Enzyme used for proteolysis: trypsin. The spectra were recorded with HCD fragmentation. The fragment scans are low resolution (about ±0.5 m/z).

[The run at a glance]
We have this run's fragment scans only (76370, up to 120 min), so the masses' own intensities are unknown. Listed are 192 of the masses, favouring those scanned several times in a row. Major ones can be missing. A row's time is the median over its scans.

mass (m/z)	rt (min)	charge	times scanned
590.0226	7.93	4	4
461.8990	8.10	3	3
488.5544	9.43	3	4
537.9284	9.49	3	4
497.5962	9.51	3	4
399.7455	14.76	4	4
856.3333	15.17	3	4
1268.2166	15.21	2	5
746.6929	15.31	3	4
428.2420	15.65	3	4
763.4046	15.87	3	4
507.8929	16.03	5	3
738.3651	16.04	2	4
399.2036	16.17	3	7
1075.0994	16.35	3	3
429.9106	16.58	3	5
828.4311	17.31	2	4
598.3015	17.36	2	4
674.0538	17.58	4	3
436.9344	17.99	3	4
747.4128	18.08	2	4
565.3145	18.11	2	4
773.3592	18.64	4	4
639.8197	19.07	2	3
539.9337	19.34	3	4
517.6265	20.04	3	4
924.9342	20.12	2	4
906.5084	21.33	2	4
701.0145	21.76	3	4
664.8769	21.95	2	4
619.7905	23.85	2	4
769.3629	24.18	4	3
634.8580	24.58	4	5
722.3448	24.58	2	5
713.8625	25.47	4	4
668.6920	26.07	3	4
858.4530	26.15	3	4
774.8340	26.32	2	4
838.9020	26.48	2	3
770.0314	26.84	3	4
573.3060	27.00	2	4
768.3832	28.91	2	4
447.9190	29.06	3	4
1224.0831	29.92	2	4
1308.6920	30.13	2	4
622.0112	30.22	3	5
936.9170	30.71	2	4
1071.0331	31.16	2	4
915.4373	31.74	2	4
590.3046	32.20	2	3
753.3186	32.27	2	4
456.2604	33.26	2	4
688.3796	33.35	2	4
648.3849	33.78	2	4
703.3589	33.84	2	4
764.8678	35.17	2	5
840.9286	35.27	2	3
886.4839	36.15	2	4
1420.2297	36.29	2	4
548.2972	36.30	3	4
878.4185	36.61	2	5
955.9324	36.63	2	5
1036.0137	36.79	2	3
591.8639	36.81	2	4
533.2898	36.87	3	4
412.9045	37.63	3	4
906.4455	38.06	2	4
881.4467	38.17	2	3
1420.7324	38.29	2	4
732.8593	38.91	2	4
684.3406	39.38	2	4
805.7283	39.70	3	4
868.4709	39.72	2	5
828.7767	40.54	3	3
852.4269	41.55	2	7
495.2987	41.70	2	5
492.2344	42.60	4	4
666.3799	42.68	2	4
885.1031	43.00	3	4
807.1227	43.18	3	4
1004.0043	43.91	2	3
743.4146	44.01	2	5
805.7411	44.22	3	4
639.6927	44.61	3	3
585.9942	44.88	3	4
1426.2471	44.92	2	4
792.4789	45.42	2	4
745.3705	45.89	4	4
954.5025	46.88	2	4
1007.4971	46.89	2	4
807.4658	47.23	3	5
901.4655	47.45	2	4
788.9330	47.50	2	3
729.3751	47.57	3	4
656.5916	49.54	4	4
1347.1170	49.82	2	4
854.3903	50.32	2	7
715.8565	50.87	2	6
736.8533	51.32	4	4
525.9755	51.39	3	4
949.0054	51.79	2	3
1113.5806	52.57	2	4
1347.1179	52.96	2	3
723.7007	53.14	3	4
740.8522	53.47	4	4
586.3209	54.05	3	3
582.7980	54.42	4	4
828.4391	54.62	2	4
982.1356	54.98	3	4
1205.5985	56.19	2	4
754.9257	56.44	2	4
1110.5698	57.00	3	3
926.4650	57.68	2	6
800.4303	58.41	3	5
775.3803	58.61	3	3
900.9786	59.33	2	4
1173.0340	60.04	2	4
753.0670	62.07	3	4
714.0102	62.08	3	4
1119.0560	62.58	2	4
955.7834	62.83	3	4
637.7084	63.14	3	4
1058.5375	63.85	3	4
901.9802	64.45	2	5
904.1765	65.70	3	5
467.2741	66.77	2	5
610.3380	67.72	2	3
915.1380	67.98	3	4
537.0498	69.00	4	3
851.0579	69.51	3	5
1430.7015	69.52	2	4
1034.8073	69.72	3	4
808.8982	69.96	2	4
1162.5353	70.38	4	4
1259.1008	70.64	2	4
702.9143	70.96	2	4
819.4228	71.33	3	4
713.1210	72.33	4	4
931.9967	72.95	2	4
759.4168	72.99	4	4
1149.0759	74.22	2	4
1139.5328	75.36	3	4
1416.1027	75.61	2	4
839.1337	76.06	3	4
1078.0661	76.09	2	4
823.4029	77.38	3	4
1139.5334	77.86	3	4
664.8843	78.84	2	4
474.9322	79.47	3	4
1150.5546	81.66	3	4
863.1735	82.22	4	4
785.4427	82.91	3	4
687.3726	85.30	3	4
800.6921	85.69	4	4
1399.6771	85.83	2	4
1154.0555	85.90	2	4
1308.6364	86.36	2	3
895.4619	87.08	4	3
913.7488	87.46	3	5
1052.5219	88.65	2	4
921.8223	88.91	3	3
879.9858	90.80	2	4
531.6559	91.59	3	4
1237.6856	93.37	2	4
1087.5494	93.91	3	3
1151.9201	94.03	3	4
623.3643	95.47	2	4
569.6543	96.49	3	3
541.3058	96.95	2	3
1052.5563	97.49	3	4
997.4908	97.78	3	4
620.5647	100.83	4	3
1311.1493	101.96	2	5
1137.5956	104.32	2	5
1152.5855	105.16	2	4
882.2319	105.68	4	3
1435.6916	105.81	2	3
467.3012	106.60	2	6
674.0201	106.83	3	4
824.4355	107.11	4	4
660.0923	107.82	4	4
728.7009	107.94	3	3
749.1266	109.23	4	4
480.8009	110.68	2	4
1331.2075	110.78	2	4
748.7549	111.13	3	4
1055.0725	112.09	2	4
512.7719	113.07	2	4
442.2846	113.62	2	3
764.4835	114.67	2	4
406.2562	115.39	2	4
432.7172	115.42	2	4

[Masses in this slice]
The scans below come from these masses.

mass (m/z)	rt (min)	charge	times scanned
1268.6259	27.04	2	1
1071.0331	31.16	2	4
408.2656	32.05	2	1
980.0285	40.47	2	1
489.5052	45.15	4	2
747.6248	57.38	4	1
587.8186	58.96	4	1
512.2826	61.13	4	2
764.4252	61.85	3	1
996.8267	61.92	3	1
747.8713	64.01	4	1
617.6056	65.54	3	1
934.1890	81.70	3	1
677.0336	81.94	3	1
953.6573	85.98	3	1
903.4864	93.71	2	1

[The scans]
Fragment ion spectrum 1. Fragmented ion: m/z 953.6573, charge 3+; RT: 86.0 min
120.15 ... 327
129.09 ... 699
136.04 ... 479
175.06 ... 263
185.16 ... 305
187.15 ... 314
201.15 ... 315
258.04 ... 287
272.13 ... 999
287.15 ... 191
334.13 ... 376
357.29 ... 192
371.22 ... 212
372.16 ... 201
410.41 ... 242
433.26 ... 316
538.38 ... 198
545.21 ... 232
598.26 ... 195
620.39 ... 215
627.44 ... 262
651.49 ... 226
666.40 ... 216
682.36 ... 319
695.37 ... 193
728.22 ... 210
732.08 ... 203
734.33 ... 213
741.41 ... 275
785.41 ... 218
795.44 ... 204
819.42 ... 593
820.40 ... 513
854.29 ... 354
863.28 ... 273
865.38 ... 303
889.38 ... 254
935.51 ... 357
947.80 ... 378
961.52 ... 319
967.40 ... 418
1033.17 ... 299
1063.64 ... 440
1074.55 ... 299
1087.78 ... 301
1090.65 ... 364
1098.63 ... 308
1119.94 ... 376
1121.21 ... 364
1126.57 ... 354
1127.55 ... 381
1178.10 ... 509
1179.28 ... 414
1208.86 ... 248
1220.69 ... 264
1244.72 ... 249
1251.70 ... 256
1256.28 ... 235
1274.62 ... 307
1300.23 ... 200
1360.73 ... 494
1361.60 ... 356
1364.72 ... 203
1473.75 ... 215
Possible identities: none found

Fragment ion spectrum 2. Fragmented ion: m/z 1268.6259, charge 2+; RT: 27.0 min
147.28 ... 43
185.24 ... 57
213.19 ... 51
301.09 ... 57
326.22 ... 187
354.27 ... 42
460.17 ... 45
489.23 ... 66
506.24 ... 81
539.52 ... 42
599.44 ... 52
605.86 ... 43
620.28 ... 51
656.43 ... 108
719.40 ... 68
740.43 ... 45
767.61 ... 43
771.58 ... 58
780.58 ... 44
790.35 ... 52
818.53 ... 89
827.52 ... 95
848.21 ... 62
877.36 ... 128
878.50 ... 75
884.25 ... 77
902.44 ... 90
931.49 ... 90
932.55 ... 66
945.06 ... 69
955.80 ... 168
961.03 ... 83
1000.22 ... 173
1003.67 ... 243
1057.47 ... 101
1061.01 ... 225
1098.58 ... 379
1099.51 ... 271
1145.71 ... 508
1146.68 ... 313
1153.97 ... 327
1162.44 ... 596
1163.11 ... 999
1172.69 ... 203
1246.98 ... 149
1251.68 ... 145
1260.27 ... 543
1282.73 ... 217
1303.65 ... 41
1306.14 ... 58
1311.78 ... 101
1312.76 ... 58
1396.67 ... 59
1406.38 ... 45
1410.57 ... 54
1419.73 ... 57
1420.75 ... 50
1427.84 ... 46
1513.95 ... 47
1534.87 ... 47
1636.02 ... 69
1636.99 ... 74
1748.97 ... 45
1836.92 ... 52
Possible identities:
  LVPLDYGEDDKNATKGTVNTEEK: 0.90
Labelled peaks: 1162.44 y21++; 1000.22 y18++; 877.36 y8; 1057.47 y19++; 506.24 y4; 878.50 y8 isotope; 719.40 y6; 489.23 y4-NH3; 185.24 a2; 1419.73 y13; 620.28 y5; 213.19 b2; 1420.75 y13 isotope; 1534.87 y14; 740.43 b7-H2O; 147.28 y1

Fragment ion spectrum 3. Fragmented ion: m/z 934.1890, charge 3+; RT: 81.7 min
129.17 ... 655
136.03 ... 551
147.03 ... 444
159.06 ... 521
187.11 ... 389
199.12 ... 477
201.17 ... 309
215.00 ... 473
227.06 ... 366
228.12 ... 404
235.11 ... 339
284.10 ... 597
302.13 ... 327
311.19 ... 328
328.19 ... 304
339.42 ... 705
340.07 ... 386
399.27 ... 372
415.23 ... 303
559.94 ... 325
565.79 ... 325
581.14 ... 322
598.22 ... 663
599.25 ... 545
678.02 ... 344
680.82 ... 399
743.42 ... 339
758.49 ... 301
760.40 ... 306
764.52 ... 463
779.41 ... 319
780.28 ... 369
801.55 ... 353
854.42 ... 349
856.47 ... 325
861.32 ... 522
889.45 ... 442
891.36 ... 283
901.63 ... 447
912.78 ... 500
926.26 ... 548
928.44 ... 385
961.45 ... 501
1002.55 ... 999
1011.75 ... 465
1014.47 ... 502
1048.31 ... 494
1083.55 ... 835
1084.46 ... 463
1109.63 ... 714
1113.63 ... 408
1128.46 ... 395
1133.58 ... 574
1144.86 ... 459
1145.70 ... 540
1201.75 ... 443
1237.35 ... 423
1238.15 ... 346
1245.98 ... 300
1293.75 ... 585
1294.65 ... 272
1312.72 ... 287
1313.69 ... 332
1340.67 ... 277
Possible identities:
  ITLALAGFRQEDLEIQLEGTRLSVK: 0.99
Labelled peaks: 1002.55 y9; 1109.63 y19++; 1293.75 y23++; 215.00 b2; 147.03 y1; 1201.75 y21++; 889.45 y8; 1237.35 y22++; 187.11 a2; 928.44 parent-H2O+++; 399.27 b4; 743.42 y13++; 779.41 b14++; 760.40 y7; 328.19 b3; 891.36 b16-H2O++ or b16-NH3++

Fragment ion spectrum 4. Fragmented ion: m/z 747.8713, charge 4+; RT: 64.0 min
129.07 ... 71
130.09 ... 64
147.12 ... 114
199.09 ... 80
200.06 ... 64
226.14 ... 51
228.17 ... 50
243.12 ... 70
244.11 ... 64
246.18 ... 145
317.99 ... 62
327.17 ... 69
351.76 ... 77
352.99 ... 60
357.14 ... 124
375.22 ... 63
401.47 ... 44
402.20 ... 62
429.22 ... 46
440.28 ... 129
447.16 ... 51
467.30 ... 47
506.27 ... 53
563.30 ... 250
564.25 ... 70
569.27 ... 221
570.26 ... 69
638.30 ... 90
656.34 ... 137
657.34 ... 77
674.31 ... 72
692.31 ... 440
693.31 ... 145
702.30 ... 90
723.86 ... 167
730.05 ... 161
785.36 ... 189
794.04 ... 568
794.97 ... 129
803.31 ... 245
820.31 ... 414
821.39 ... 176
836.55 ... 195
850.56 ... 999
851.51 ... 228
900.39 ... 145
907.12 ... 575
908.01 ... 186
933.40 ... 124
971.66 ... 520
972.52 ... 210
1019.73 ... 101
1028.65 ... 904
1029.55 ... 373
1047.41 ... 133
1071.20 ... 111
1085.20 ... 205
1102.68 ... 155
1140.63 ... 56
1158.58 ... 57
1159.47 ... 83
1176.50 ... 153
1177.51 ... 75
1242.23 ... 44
Possible identities:
  RAVIESEN[Deamidated]SAERDQLLENLQEGMEVK: 0.98
Labelled peaks: 850.56 b15++; 1028.65 b18++; 907.12 b16++; 794.04 b14++; 971.66 b17++; 692.31 y6; 820.31 y7; 563.30 y5; 803.31 y7-NH3; 569.27 b5; 1085.20 b19++; 785.36 b7; 821.39 y7 isotope; 723.86 b19+++; 730.05 b13++; 1102.68 y19++; 1176.50 y10; 693.31 y6 isotope; 900.39 b8; 246.18 y2; 656.34 b6; 1047.41 y9; 440.28 b4; 933.40 y8; 357.14 y3-H2O; 147.12 y1; 638.30 b6-H2O; 702.30 y12++; 1159.47 y10-NH3 or a11; 657.34 b6 isotope; 1177.51 y10 isotope; 674.31 y6-H2O; 564.25 y5 isotope; 570.26 b5 isotope; 327.17 b3; 375.22 y3; 506.27 y4; 467.30 y8++; 1242.23 b22++

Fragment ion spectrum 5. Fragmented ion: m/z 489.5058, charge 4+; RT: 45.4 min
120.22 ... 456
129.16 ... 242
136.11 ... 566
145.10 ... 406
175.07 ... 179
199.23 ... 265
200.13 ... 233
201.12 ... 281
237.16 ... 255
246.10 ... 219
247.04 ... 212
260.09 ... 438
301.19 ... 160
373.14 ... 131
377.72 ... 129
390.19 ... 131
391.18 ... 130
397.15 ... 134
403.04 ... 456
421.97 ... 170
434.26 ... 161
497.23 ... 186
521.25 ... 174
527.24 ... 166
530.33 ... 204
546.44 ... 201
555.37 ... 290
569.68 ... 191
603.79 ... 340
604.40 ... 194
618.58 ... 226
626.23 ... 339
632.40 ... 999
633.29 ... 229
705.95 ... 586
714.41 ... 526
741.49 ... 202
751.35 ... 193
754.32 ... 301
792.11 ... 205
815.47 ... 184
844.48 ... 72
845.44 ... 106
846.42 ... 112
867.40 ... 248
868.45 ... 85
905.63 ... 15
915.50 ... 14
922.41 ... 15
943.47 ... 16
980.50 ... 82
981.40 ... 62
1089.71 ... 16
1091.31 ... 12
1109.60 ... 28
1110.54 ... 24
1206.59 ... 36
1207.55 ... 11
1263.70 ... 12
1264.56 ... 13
Possible identities:
  SGDLTAFGPELLKEHNAR: 0.99
Labelled peaks: 632.40 y11++; 705.95 y12++; 403.04 y10+++; 120.22 imm(F); 260.09 b3; 145.10 b2; 603.79 y10++; 626.23 y5; 754.32 y6; 555.37 y9++; 867.40 y7; 246.10 y2; 792.11 y14++; 741.49 y13++; 546.44 y9-H2O++; 497.23 y4; 175.07 y1; 421.97 y11+++; 434.26 y7++; 373.14 b4; 377.72 y6++; 846.42 b9 or b16-H2O++; 868.45 y7 isotope; 980.50 y8; 981.40 y8 isotope; 1206.59 y10; 1109.60 y9; 1110.54 y9 isotope; 1263.70 y11; 1207.55 y10 isotope

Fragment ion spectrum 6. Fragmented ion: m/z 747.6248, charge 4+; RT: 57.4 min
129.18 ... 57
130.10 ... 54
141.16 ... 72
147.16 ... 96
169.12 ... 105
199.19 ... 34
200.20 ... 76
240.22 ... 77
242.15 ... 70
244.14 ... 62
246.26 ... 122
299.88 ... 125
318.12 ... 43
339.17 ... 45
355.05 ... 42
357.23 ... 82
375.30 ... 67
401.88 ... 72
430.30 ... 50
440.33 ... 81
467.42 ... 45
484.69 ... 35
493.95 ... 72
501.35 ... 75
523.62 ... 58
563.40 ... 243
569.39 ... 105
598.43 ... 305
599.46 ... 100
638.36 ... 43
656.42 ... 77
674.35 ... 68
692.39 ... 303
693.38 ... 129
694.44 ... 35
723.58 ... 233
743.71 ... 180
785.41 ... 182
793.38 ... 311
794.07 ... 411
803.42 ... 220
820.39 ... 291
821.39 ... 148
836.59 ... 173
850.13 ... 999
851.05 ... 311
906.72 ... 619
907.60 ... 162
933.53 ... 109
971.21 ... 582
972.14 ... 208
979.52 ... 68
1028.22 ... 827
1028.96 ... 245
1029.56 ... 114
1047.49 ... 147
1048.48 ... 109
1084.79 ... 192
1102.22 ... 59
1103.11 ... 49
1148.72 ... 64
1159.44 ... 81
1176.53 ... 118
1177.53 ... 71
Against scan 4, the neutral mass is about 0.99 Da lighter. Shared peaks include that scan's y5, y6, y7, y8, y8++, y9, y10 and y19++.
Possible identities:
  RAVIESENSAERDQLLENLQEGMEVK: 0.99
Labelled peaks: 850.13 b15++; 1028.22 b18++; 906.72 b16++; 971.21 b17++; 793.38 b14++; 692.39 y6; 820.39 y7; 563.40 y5; 723.58 b19+++; 803.42 y7-NH3; 1084.79 b19++; 785.41 b7; 821.39 y7 isotope; 1047.49 y9; 693.38 y6 isotope; 246.26 y2; 1176.53 y10; 1029.56 y9-H2O or a10; 1048.48 y9 isotope; 933.53 y8; 569.39 b5; 147.16 y1; 357.23 y3-H2O; 440.33 b4; 656.42 b6; 200.20 a2; 493.95 b9++; 1177.53 y10 isotope; 674.35 y6-H2O; 375.30 y3; 1148.72 b20++; 1102.22 y19++; 467.42 y8++; 638.36 b6-H2O

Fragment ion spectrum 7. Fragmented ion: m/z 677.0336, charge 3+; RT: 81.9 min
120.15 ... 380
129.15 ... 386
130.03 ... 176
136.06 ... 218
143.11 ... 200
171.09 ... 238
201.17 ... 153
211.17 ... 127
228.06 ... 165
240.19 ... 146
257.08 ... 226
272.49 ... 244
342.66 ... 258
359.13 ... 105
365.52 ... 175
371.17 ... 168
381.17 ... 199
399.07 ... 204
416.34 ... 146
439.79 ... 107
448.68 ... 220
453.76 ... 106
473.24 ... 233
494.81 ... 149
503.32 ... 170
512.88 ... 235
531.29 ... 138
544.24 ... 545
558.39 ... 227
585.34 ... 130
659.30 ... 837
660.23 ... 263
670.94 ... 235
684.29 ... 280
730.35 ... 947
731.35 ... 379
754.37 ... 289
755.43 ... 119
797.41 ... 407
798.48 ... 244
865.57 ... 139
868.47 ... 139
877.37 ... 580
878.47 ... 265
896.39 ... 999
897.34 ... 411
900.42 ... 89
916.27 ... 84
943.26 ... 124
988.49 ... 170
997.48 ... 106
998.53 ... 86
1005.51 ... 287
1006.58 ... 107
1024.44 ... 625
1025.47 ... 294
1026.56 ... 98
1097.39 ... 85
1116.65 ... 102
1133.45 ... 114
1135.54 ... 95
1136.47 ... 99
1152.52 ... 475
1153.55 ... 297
Possible identities:
  [Gln->pyro-Glu]-QTSVERLVQQFADAGIRK: 0.99
Labelled peaks: 896.39 b8; 730.35 y7; 659.30 y6; 1024.44 b9; 877.37 y8; 544.24 y5; 1152.52 b10; 897.34 b8 isotope; 797.41 b7; 120.15 imm(F); 731.35 y7 isotope; 1153.55 b10 isotope; 1025.47 b9 isotope; 1005.51 y9; 684.29 b6; 878.47 y8 isotope; 660.23 y6 isotope; 342.66 b6++; 798.48 b7 isotope; 512.88 b9++; 670.94 parent-H2O+++; 473.24 y4; 558.39 y10-H2O++; 448.68 b8++; 399.07 b4; 381.17 b4-H2O; 988.49 y9-NH3; 503.32 y9++; 371.17 a4; 416.34 y3; 865.57 y15++; 1133.45 y10; 1006.58 y9 isotope

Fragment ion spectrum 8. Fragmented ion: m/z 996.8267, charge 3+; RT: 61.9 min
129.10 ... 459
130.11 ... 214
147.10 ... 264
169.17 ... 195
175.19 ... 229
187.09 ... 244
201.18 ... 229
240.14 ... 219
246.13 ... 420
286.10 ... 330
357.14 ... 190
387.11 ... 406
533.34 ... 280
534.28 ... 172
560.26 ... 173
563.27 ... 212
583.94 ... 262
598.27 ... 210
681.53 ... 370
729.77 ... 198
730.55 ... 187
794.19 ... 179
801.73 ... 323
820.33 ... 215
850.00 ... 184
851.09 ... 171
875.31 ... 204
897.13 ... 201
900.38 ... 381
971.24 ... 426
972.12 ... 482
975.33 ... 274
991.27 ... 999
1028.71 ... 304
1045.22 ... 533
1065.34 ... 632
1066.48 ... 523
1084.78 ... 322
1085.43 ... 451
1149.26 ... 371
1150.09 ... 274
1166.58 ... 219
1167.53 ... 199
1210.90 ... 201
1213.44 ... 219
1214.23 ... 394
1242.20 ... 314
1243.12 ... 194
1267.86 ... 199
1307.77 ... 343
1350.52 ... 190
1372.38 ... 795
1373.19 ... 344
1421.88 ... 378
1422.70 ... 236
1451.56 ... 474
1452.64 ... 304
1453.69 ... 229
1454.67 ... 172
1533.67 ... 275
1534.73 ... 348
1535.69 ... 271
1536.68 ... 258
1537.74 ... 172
The same neutral mass as scan 4, at another charge, but 2 min earlier. The peaks in common include scan 4's b17++, b18++, b19++, b22++, y1, y2, y5 and y7.
Possible identities:
  RAVIESEN[Deamidated]SAERDQLLENLQEGMEVK: 0.95
Labelled peaks: 1372.38 b24++; 1045.22 y18++; 129.10 a1 or y1-H2O; 1085.43 b19++; 971.24 b17++; 246.13 y2; 900.38 b8; 1421.88 b25++; 1149.26 b20++; 1307.77 b23++; 1242.20 b22++; 1028.71 b18++; 147.10 y1; 1213.44 b21++; 820.33 y7; 563.27 y5; 1210.90 y21++; 357.14 y3-H2O; 794.19 b14++

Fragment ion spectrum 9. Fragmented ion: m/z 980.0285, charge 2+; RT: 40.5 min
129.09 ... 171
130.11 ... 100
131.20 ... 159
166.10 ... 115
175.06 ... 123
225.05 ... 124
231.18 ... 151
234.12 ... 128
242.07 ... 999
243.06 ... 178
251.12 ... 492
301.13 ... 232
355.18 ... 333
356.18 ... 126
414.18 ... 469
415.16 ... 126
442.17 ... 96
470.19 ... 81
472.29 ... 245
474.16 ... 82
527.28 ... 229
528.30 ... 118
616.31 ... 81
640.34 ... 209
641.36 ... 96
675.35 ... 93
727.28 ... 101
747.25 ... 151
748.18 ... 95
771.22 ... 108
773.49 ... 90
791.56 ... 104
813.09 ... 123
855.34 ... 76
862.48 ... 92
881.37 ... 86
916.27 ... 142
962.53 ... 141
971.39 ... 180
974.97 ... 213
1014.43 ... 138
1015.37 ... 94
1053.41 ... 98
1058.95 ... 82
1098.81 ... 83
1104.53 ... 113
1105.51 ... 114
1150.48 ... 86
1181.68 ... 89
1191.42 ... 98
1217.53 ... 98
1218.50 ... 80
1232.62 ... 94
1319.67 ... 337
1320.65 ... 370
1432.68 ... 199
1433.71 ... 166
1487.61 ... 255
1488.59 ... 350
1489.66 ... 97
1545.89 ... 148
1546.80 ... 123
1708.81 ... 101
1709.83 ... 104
Possible identities:
  LHYLLSQELDTETIRK: 0.99
Labelled peaks: 251.12 b2; 414.18 b3; 1319.67 y11; 527.28 b4; 640.34 b5; 1432.68 y12; 129.09 y1-H2O; 1433.71 y12 isotope; 1545.89 y13; 234.12 b2-NH3; 415.16 b3 isotope; 1546.80 y13 isotope; 1104.53 y9; 1709.83 y14 isotope; 1708.81 y14; 727.28 b6; 641.36 b5 isotope; 1232.62 y10; 862.48 y7; 773.49 y13++; 855.34 b7

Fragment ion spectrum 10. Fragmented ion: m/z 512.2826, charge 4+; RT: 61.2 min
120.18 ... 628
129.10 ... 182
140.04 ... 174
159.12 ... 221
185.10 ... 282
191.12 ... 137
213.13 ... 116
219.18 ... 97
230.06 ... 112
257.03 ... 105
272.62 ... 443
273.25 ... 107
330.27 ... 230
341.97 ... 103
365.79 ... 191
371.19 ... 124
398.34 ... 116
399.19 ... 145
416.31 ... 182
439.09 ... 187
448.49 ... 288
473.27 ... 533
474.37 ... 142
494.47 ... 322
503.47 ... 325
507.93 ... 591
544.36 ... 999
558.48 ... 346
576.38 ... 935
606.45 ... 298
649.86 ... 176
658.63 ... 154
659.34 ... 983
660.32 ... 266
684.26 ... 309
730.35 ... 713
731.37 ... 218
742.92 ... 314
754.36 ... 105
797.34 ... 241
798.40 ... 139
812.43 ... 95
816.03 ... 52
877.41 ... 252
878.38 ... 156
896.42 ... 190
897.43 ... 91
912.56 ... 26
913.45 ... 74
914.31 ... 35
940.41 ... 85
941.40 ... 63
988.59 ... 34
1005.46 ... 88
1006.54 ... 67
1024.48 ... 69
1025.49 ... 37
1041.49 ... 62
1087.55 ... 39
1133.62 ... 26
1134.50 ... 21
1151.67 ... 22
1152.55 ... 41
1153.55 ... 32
Compared with scan 7, the neutral mass is about 17.02 Da heavier. Shared peaks include scan 7's y4, y5, y6, y7, y8, y9, y9++ and y10. Shifted by that mass: that scan's b8 to 913.45, b9 to 1041.49.
Possible identities:
  QTSVERLVQQFADAGIRK: 0.99
Labelled peaks: 544.36 y5; 659.34 y6; 576.38 b10-H2O++; 730.35 y7; 120.18 imm(F); 507.93 parent-H2O++++; 473.27 y4; 272.62 y5++; 503.47 y9++; 684.26 b6-NH3; 606.45 y16+++; 660.32 y6 isotope; 877.41 y8; 797.34 b7-NH3; 731.37 y7 isotope; 365.79 y7++; 896.42 b8-NH3; 416.31 y3; 129.10 y1-H2O; 649.86 b11-H2O++; 878.38 y8 isotope; 658.63 b11++; 399.19 b4-NH3 or y3-NH3; 474.37 y4 isotope; 798.40 b7-NH3 isotope; 213.13 b2-NH3; 230.06 b2; 897.43 b8-NH3 isotope; 1005.46 y9; 913.45 b8; 1024.48 b9-NH3; 1006.54 y9 isotope; 1041.49 b9; 1152.55 b10-NH3; 1025.49 b9-NH3 isotope; 914.31 b8 isotope; 1153.55 b10-NH3 isotope; 1133.62 y10; 1151.67 b10-H2O; 1134.50 y10 isotope

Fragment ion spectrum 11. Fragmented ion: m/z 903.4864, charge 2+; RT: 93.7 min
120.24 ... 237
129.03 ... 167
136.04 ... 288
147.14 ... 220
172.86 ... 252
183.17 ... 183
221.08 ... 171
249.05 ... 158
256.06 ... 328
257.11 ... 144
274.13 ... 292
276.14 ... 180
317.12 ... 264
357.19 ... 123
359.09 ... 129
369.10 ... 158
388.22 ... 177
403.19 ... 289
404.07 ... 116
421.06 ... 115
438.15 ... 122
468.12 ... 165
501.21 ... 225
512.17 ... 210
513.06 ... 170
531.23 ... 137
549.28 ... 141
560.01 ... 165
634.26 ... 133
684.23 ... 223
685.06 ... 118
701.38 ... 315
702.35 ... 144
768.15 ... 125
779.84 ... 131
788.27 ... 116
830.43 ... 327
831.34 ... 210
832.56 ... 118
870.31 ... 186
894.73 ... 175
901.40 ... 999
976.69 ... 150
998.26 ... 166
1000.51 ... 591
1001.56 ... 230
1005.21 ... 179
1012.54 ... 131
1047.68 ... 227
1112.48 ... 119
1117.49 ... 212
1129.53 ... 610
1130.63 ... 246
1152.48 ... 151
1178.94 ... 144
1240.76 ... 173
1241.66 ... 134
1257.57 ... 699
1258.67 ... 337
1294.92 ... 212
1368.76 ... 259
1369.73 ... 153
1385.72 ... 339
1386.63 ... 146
Possible identities:
  TATFQQEVAESILAGIK: 0.99
Labelled peaks: 901.40 y9; 1257.57 y12; 1129.53 y11; 1000.51 y10; 1385.72 y13; 1258.67 y12 isotope; 256.06 b3-H2O; 830.43 y8; 701.38 y7; 274.13 b3; 403.19 b4-H2O; 317.12 y3; 172.86 b2; 1130.63 y11 isotope; 1001.56 y10 isotope; 501.21 y5; 147.14 y1; 831.34 y8 isotope; 388.22 y4; 129.03 y1-H2O; 1386.63 y13 isotope; 702.35 y7 isotope; 549.28 b5; 531.23 b5-H2O; 788.27 b7-H2O; 421.06 b4

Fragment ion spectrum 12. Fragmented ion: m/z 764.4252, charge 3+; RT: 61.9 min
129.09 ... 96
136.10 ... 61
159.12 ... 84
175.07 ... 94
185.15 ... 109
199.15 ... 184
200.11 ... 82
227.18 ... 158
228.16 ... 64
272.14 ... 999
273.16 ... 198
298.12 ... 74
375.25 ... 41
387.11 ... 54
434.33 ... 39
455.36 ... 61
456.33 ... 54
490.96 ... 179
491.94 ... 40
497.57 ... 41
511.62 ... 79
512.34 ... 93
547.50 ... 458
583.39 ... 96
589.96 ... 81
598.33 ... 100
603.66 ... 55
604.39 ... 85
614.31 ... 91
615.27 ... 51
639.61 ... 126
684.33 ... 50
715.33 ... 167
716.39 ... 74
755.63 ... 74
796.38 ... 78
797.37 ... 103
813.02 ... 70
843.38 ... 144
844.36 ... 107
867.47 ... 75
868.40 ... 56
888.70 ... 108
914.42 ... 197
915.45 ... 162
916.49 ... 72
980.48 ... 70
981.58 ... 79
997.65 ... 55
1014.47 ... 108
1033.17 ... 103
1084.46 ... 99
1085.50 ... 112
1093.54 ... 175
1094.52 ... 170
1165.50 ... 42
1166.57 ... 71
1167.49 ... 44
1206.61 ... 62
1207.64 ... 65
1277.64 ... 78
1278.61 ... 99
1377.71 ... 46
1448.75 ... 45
Possible identities:
  LLAIDRDPQAIAVAKTIDDPR: 0.99
Labelled peaks: 272.14 y2; 547.50 b10++; 199.15 a2; 1093.54 b10; 715.33 b14-H2O++; 915.45 y8; 227.18 b2; 639.61 b12++; 1085.50 y10; 1014.47 y9; 844.36 y7; 1033.17 y19++; 797.37 b7; 175.07 y1; 796.38 y15-H2O++; 1277.64 b12; 298.12 b3; 916.49 y8 isotope; 1206.61 b11; 997.65 y18++; 603.66 b11++; 387.11 y3

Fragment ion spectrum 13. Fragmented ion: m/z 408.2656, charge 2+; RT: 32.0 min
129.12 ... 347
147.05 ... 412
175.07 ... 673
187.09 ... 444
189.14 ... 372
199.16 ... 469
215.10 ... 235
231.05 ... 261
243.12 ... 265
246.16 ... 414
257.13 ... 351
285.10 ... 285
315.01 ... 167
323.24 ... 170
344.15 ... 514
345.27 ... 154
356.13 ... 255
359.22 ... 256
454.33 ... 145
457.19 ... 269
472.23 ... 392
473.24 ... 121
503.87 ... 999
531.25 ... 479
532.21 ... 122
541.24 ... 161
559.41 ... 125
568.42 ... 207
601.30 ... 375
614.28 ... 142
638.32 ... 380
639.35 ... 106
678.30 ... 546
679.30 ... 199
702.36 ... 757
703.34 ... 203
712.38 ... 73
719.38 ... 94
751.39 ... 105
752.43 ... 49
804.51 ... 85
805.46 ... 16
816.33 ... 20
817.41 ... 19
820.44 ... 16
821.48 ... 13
Possible identities:
  ITEILVK: 0.99
Labelled peaks: 702.36 y6; 344.15 b3; 187.09 a2; 246.16 y2; 147.05 y1; 472.23 y4; 601.30 y5; 129.12 y1-H2O; 457.19 b4; 359.22 y3; 215.10 b2; 703.34 y6 isotope; 473.24 y4 isotope

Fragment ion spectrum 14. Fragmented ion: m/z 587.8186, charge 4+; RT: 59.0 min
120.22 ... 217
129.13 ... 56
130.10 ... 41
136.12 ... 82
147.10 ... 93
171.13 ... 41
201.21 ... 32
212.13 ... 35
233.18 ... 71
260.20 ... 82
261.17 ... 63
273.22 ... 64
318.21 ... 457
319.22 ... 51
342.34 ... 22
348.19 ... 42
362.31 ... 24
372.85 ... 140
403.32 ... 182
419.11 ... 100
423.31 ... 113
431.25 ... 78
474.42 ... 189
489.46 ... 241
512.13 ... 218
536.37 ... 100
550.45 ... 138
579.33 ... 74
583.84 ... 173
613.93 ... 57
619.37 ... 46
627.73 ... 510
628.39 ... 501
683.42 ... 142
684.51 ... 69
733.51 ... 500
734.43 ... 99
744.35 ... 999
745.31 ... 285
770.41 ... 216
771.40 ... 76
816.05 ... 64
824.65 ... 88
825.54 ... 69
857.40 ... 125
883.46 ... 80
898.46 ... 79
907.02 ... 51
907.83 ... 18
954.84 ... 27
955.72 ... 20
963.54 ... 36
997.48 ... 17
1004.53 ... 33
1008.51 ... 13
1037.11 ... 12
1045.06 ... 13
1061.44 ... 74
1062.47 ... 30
Possible identities:
  HYRDLLREGNPNLSFIYLK: 0.99
Labelled peaks: 627.73 b10++; 733.51 b12++; 489.46 b12+++; 120.22 imm(F); 770.41 y6; 683.42 y5; 423.31 y3; 419.11 b10+++; 536.37 y4; 147.10 y1; 824.65 b14-H2O++; 260.20 y2; 136.12 imm(Y); 883.46 y7; 771.40 y6 isotope; 684.51 y5 isotope; 273.22 a2; 129.13 y1-H2O; 907.02 b15++; 963.54 b16++; 212.13 y3++; 342.34 y5++; 997.48 y8

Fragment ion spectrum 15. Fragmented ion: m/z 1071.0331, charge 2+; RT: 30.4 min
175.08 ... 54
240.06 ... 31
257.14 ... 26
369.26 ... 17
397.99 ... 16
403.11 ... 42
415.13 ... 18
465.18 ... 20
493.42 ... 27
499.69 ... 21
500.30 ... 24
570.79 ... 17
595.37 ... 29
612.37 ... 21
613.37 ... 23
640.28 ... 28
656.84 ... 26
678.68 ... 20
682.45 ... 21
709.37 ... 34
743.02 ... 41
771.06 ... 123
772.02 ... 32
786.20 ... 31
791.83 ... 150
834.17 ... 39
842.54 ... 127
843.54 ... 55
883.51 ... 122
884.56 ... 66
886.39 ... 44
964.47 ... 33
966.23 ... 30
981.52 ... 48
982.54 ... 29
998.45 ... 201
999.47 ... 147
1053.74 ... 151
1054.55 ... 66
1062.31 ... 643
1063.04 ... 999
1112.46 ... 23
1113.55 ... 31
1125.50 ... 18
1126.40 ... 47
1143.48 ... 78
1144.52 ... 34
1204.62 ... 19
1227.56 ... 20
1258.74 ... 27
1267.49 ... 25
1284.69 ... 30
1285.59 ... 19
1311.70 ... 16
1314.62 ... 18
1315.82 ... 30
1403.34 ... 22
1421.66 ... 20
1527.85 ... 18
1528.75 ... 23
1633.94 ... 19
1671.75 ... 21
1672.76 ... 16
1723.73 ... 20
Possible identities:
  QQASLEEQNN[Deamidated]DALSPAIRR: 0.99
Labelled peaks: 1062.31 parent-H2O++; 998.45 y9; 999.47 y9 isotope; 883.51 y8; 1143.48 b10; 884.56 y8 isotope; 175.08 y1; 981.52 y9-NH3; 1126.40 b10-NH3; 886.39 a8; 743.02 y13++; 1144.52 b10 isotope; 1113.55 y10; 240.06 b2-NH3; 786.20 b7; 982.54 y9-NH3 isotope; 595.37 y5-NH3; 640.28 b6-NH3; 257.14 b2; 612.37 y5; 499.69 y9++; 682.45 y6-NH3; 1227.56 y11; 1125.50 b10-H2O; 415.13 b4

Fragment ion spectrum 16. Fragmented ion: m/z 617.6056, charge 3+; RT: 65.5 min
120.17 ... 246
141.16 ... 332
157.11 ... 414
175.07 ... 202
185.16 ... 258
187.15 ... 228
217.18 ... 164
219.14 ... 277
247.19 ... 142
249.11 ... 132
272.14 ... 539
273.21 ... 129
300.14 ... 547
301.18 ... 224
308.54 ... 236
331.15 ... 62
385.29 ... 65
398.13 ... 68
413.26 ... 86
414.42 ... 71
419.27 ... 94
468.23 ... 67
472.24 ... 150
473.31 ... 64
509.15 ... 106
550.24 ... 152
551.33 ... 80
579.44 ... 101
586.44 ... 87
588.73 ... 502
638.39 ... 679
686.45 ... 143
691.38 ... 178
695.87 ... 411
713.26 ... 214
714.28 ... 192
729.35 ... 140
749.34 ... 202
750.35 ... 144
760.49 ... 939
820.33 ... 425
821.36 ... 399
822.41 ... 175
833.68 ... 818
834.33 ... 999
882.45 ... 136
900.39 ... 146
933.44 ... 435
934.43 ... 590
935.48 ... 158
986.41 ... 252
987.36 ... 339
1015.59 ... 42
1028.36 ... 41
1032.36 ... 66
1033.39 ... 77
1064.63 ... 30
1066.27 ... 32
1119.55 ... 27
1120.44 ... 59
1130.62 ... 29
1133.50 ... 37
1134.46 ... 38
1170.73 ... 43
Possible identities:
  SPFEDSRGYMMMFPR: 0.99
Labelled peaks: 834.33 y13++; 760.49 y12++; 638.39 y10++; 272.14 y2; 588.73 y14+++; 157.11 a2 or y1-H2O; 695.87 y11++; 185.16 b2; 120.17 imm(F); 175.07 y1; 550.24 y4; 882.45 y14++; 419.27 y3; 1032.36 y8

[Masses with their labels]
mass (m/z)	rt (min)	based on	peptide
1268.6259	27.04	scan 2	LVPLDYGEDDKNATKGTVNTEEK
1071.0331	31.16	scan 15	QQASLEEQNN[Deamidated]DALSPAIRR
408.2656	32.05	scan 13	ITEILVK
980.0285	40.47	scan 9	LHYLLSQELDTETIRK
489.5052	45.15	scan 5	SGDLTAFGPELLKEHNAR
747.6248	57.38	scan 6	RAVIESENSAERDQLLENLQEGMEVK
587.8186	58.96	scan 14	HYRDLLREGNPNLSFIYLK
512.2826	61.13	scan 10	QTSVERLVQQFADAGIRK
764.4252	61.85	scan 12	LLAIDRDPQAIAVAKTIDDPR
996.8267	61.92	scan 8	RAVIESEN[Deamidated]SAERDQLLENLQEGMEVK
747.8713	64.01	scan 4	RAVIESEN[Deamidated]SAERDQLLENLQEGMEVK
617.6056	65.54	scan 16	SPFEDSRGYMMMFPR
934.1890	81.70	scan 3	ITLALAGFRQEDLEIQLEGTRLSVK
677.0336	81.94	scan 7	[Gln->pyro-Glu]-QTSVERLVQQFADAGIRK
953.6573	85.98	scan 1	not assigned
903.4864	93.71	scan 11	TATFQQEVAESILAGIK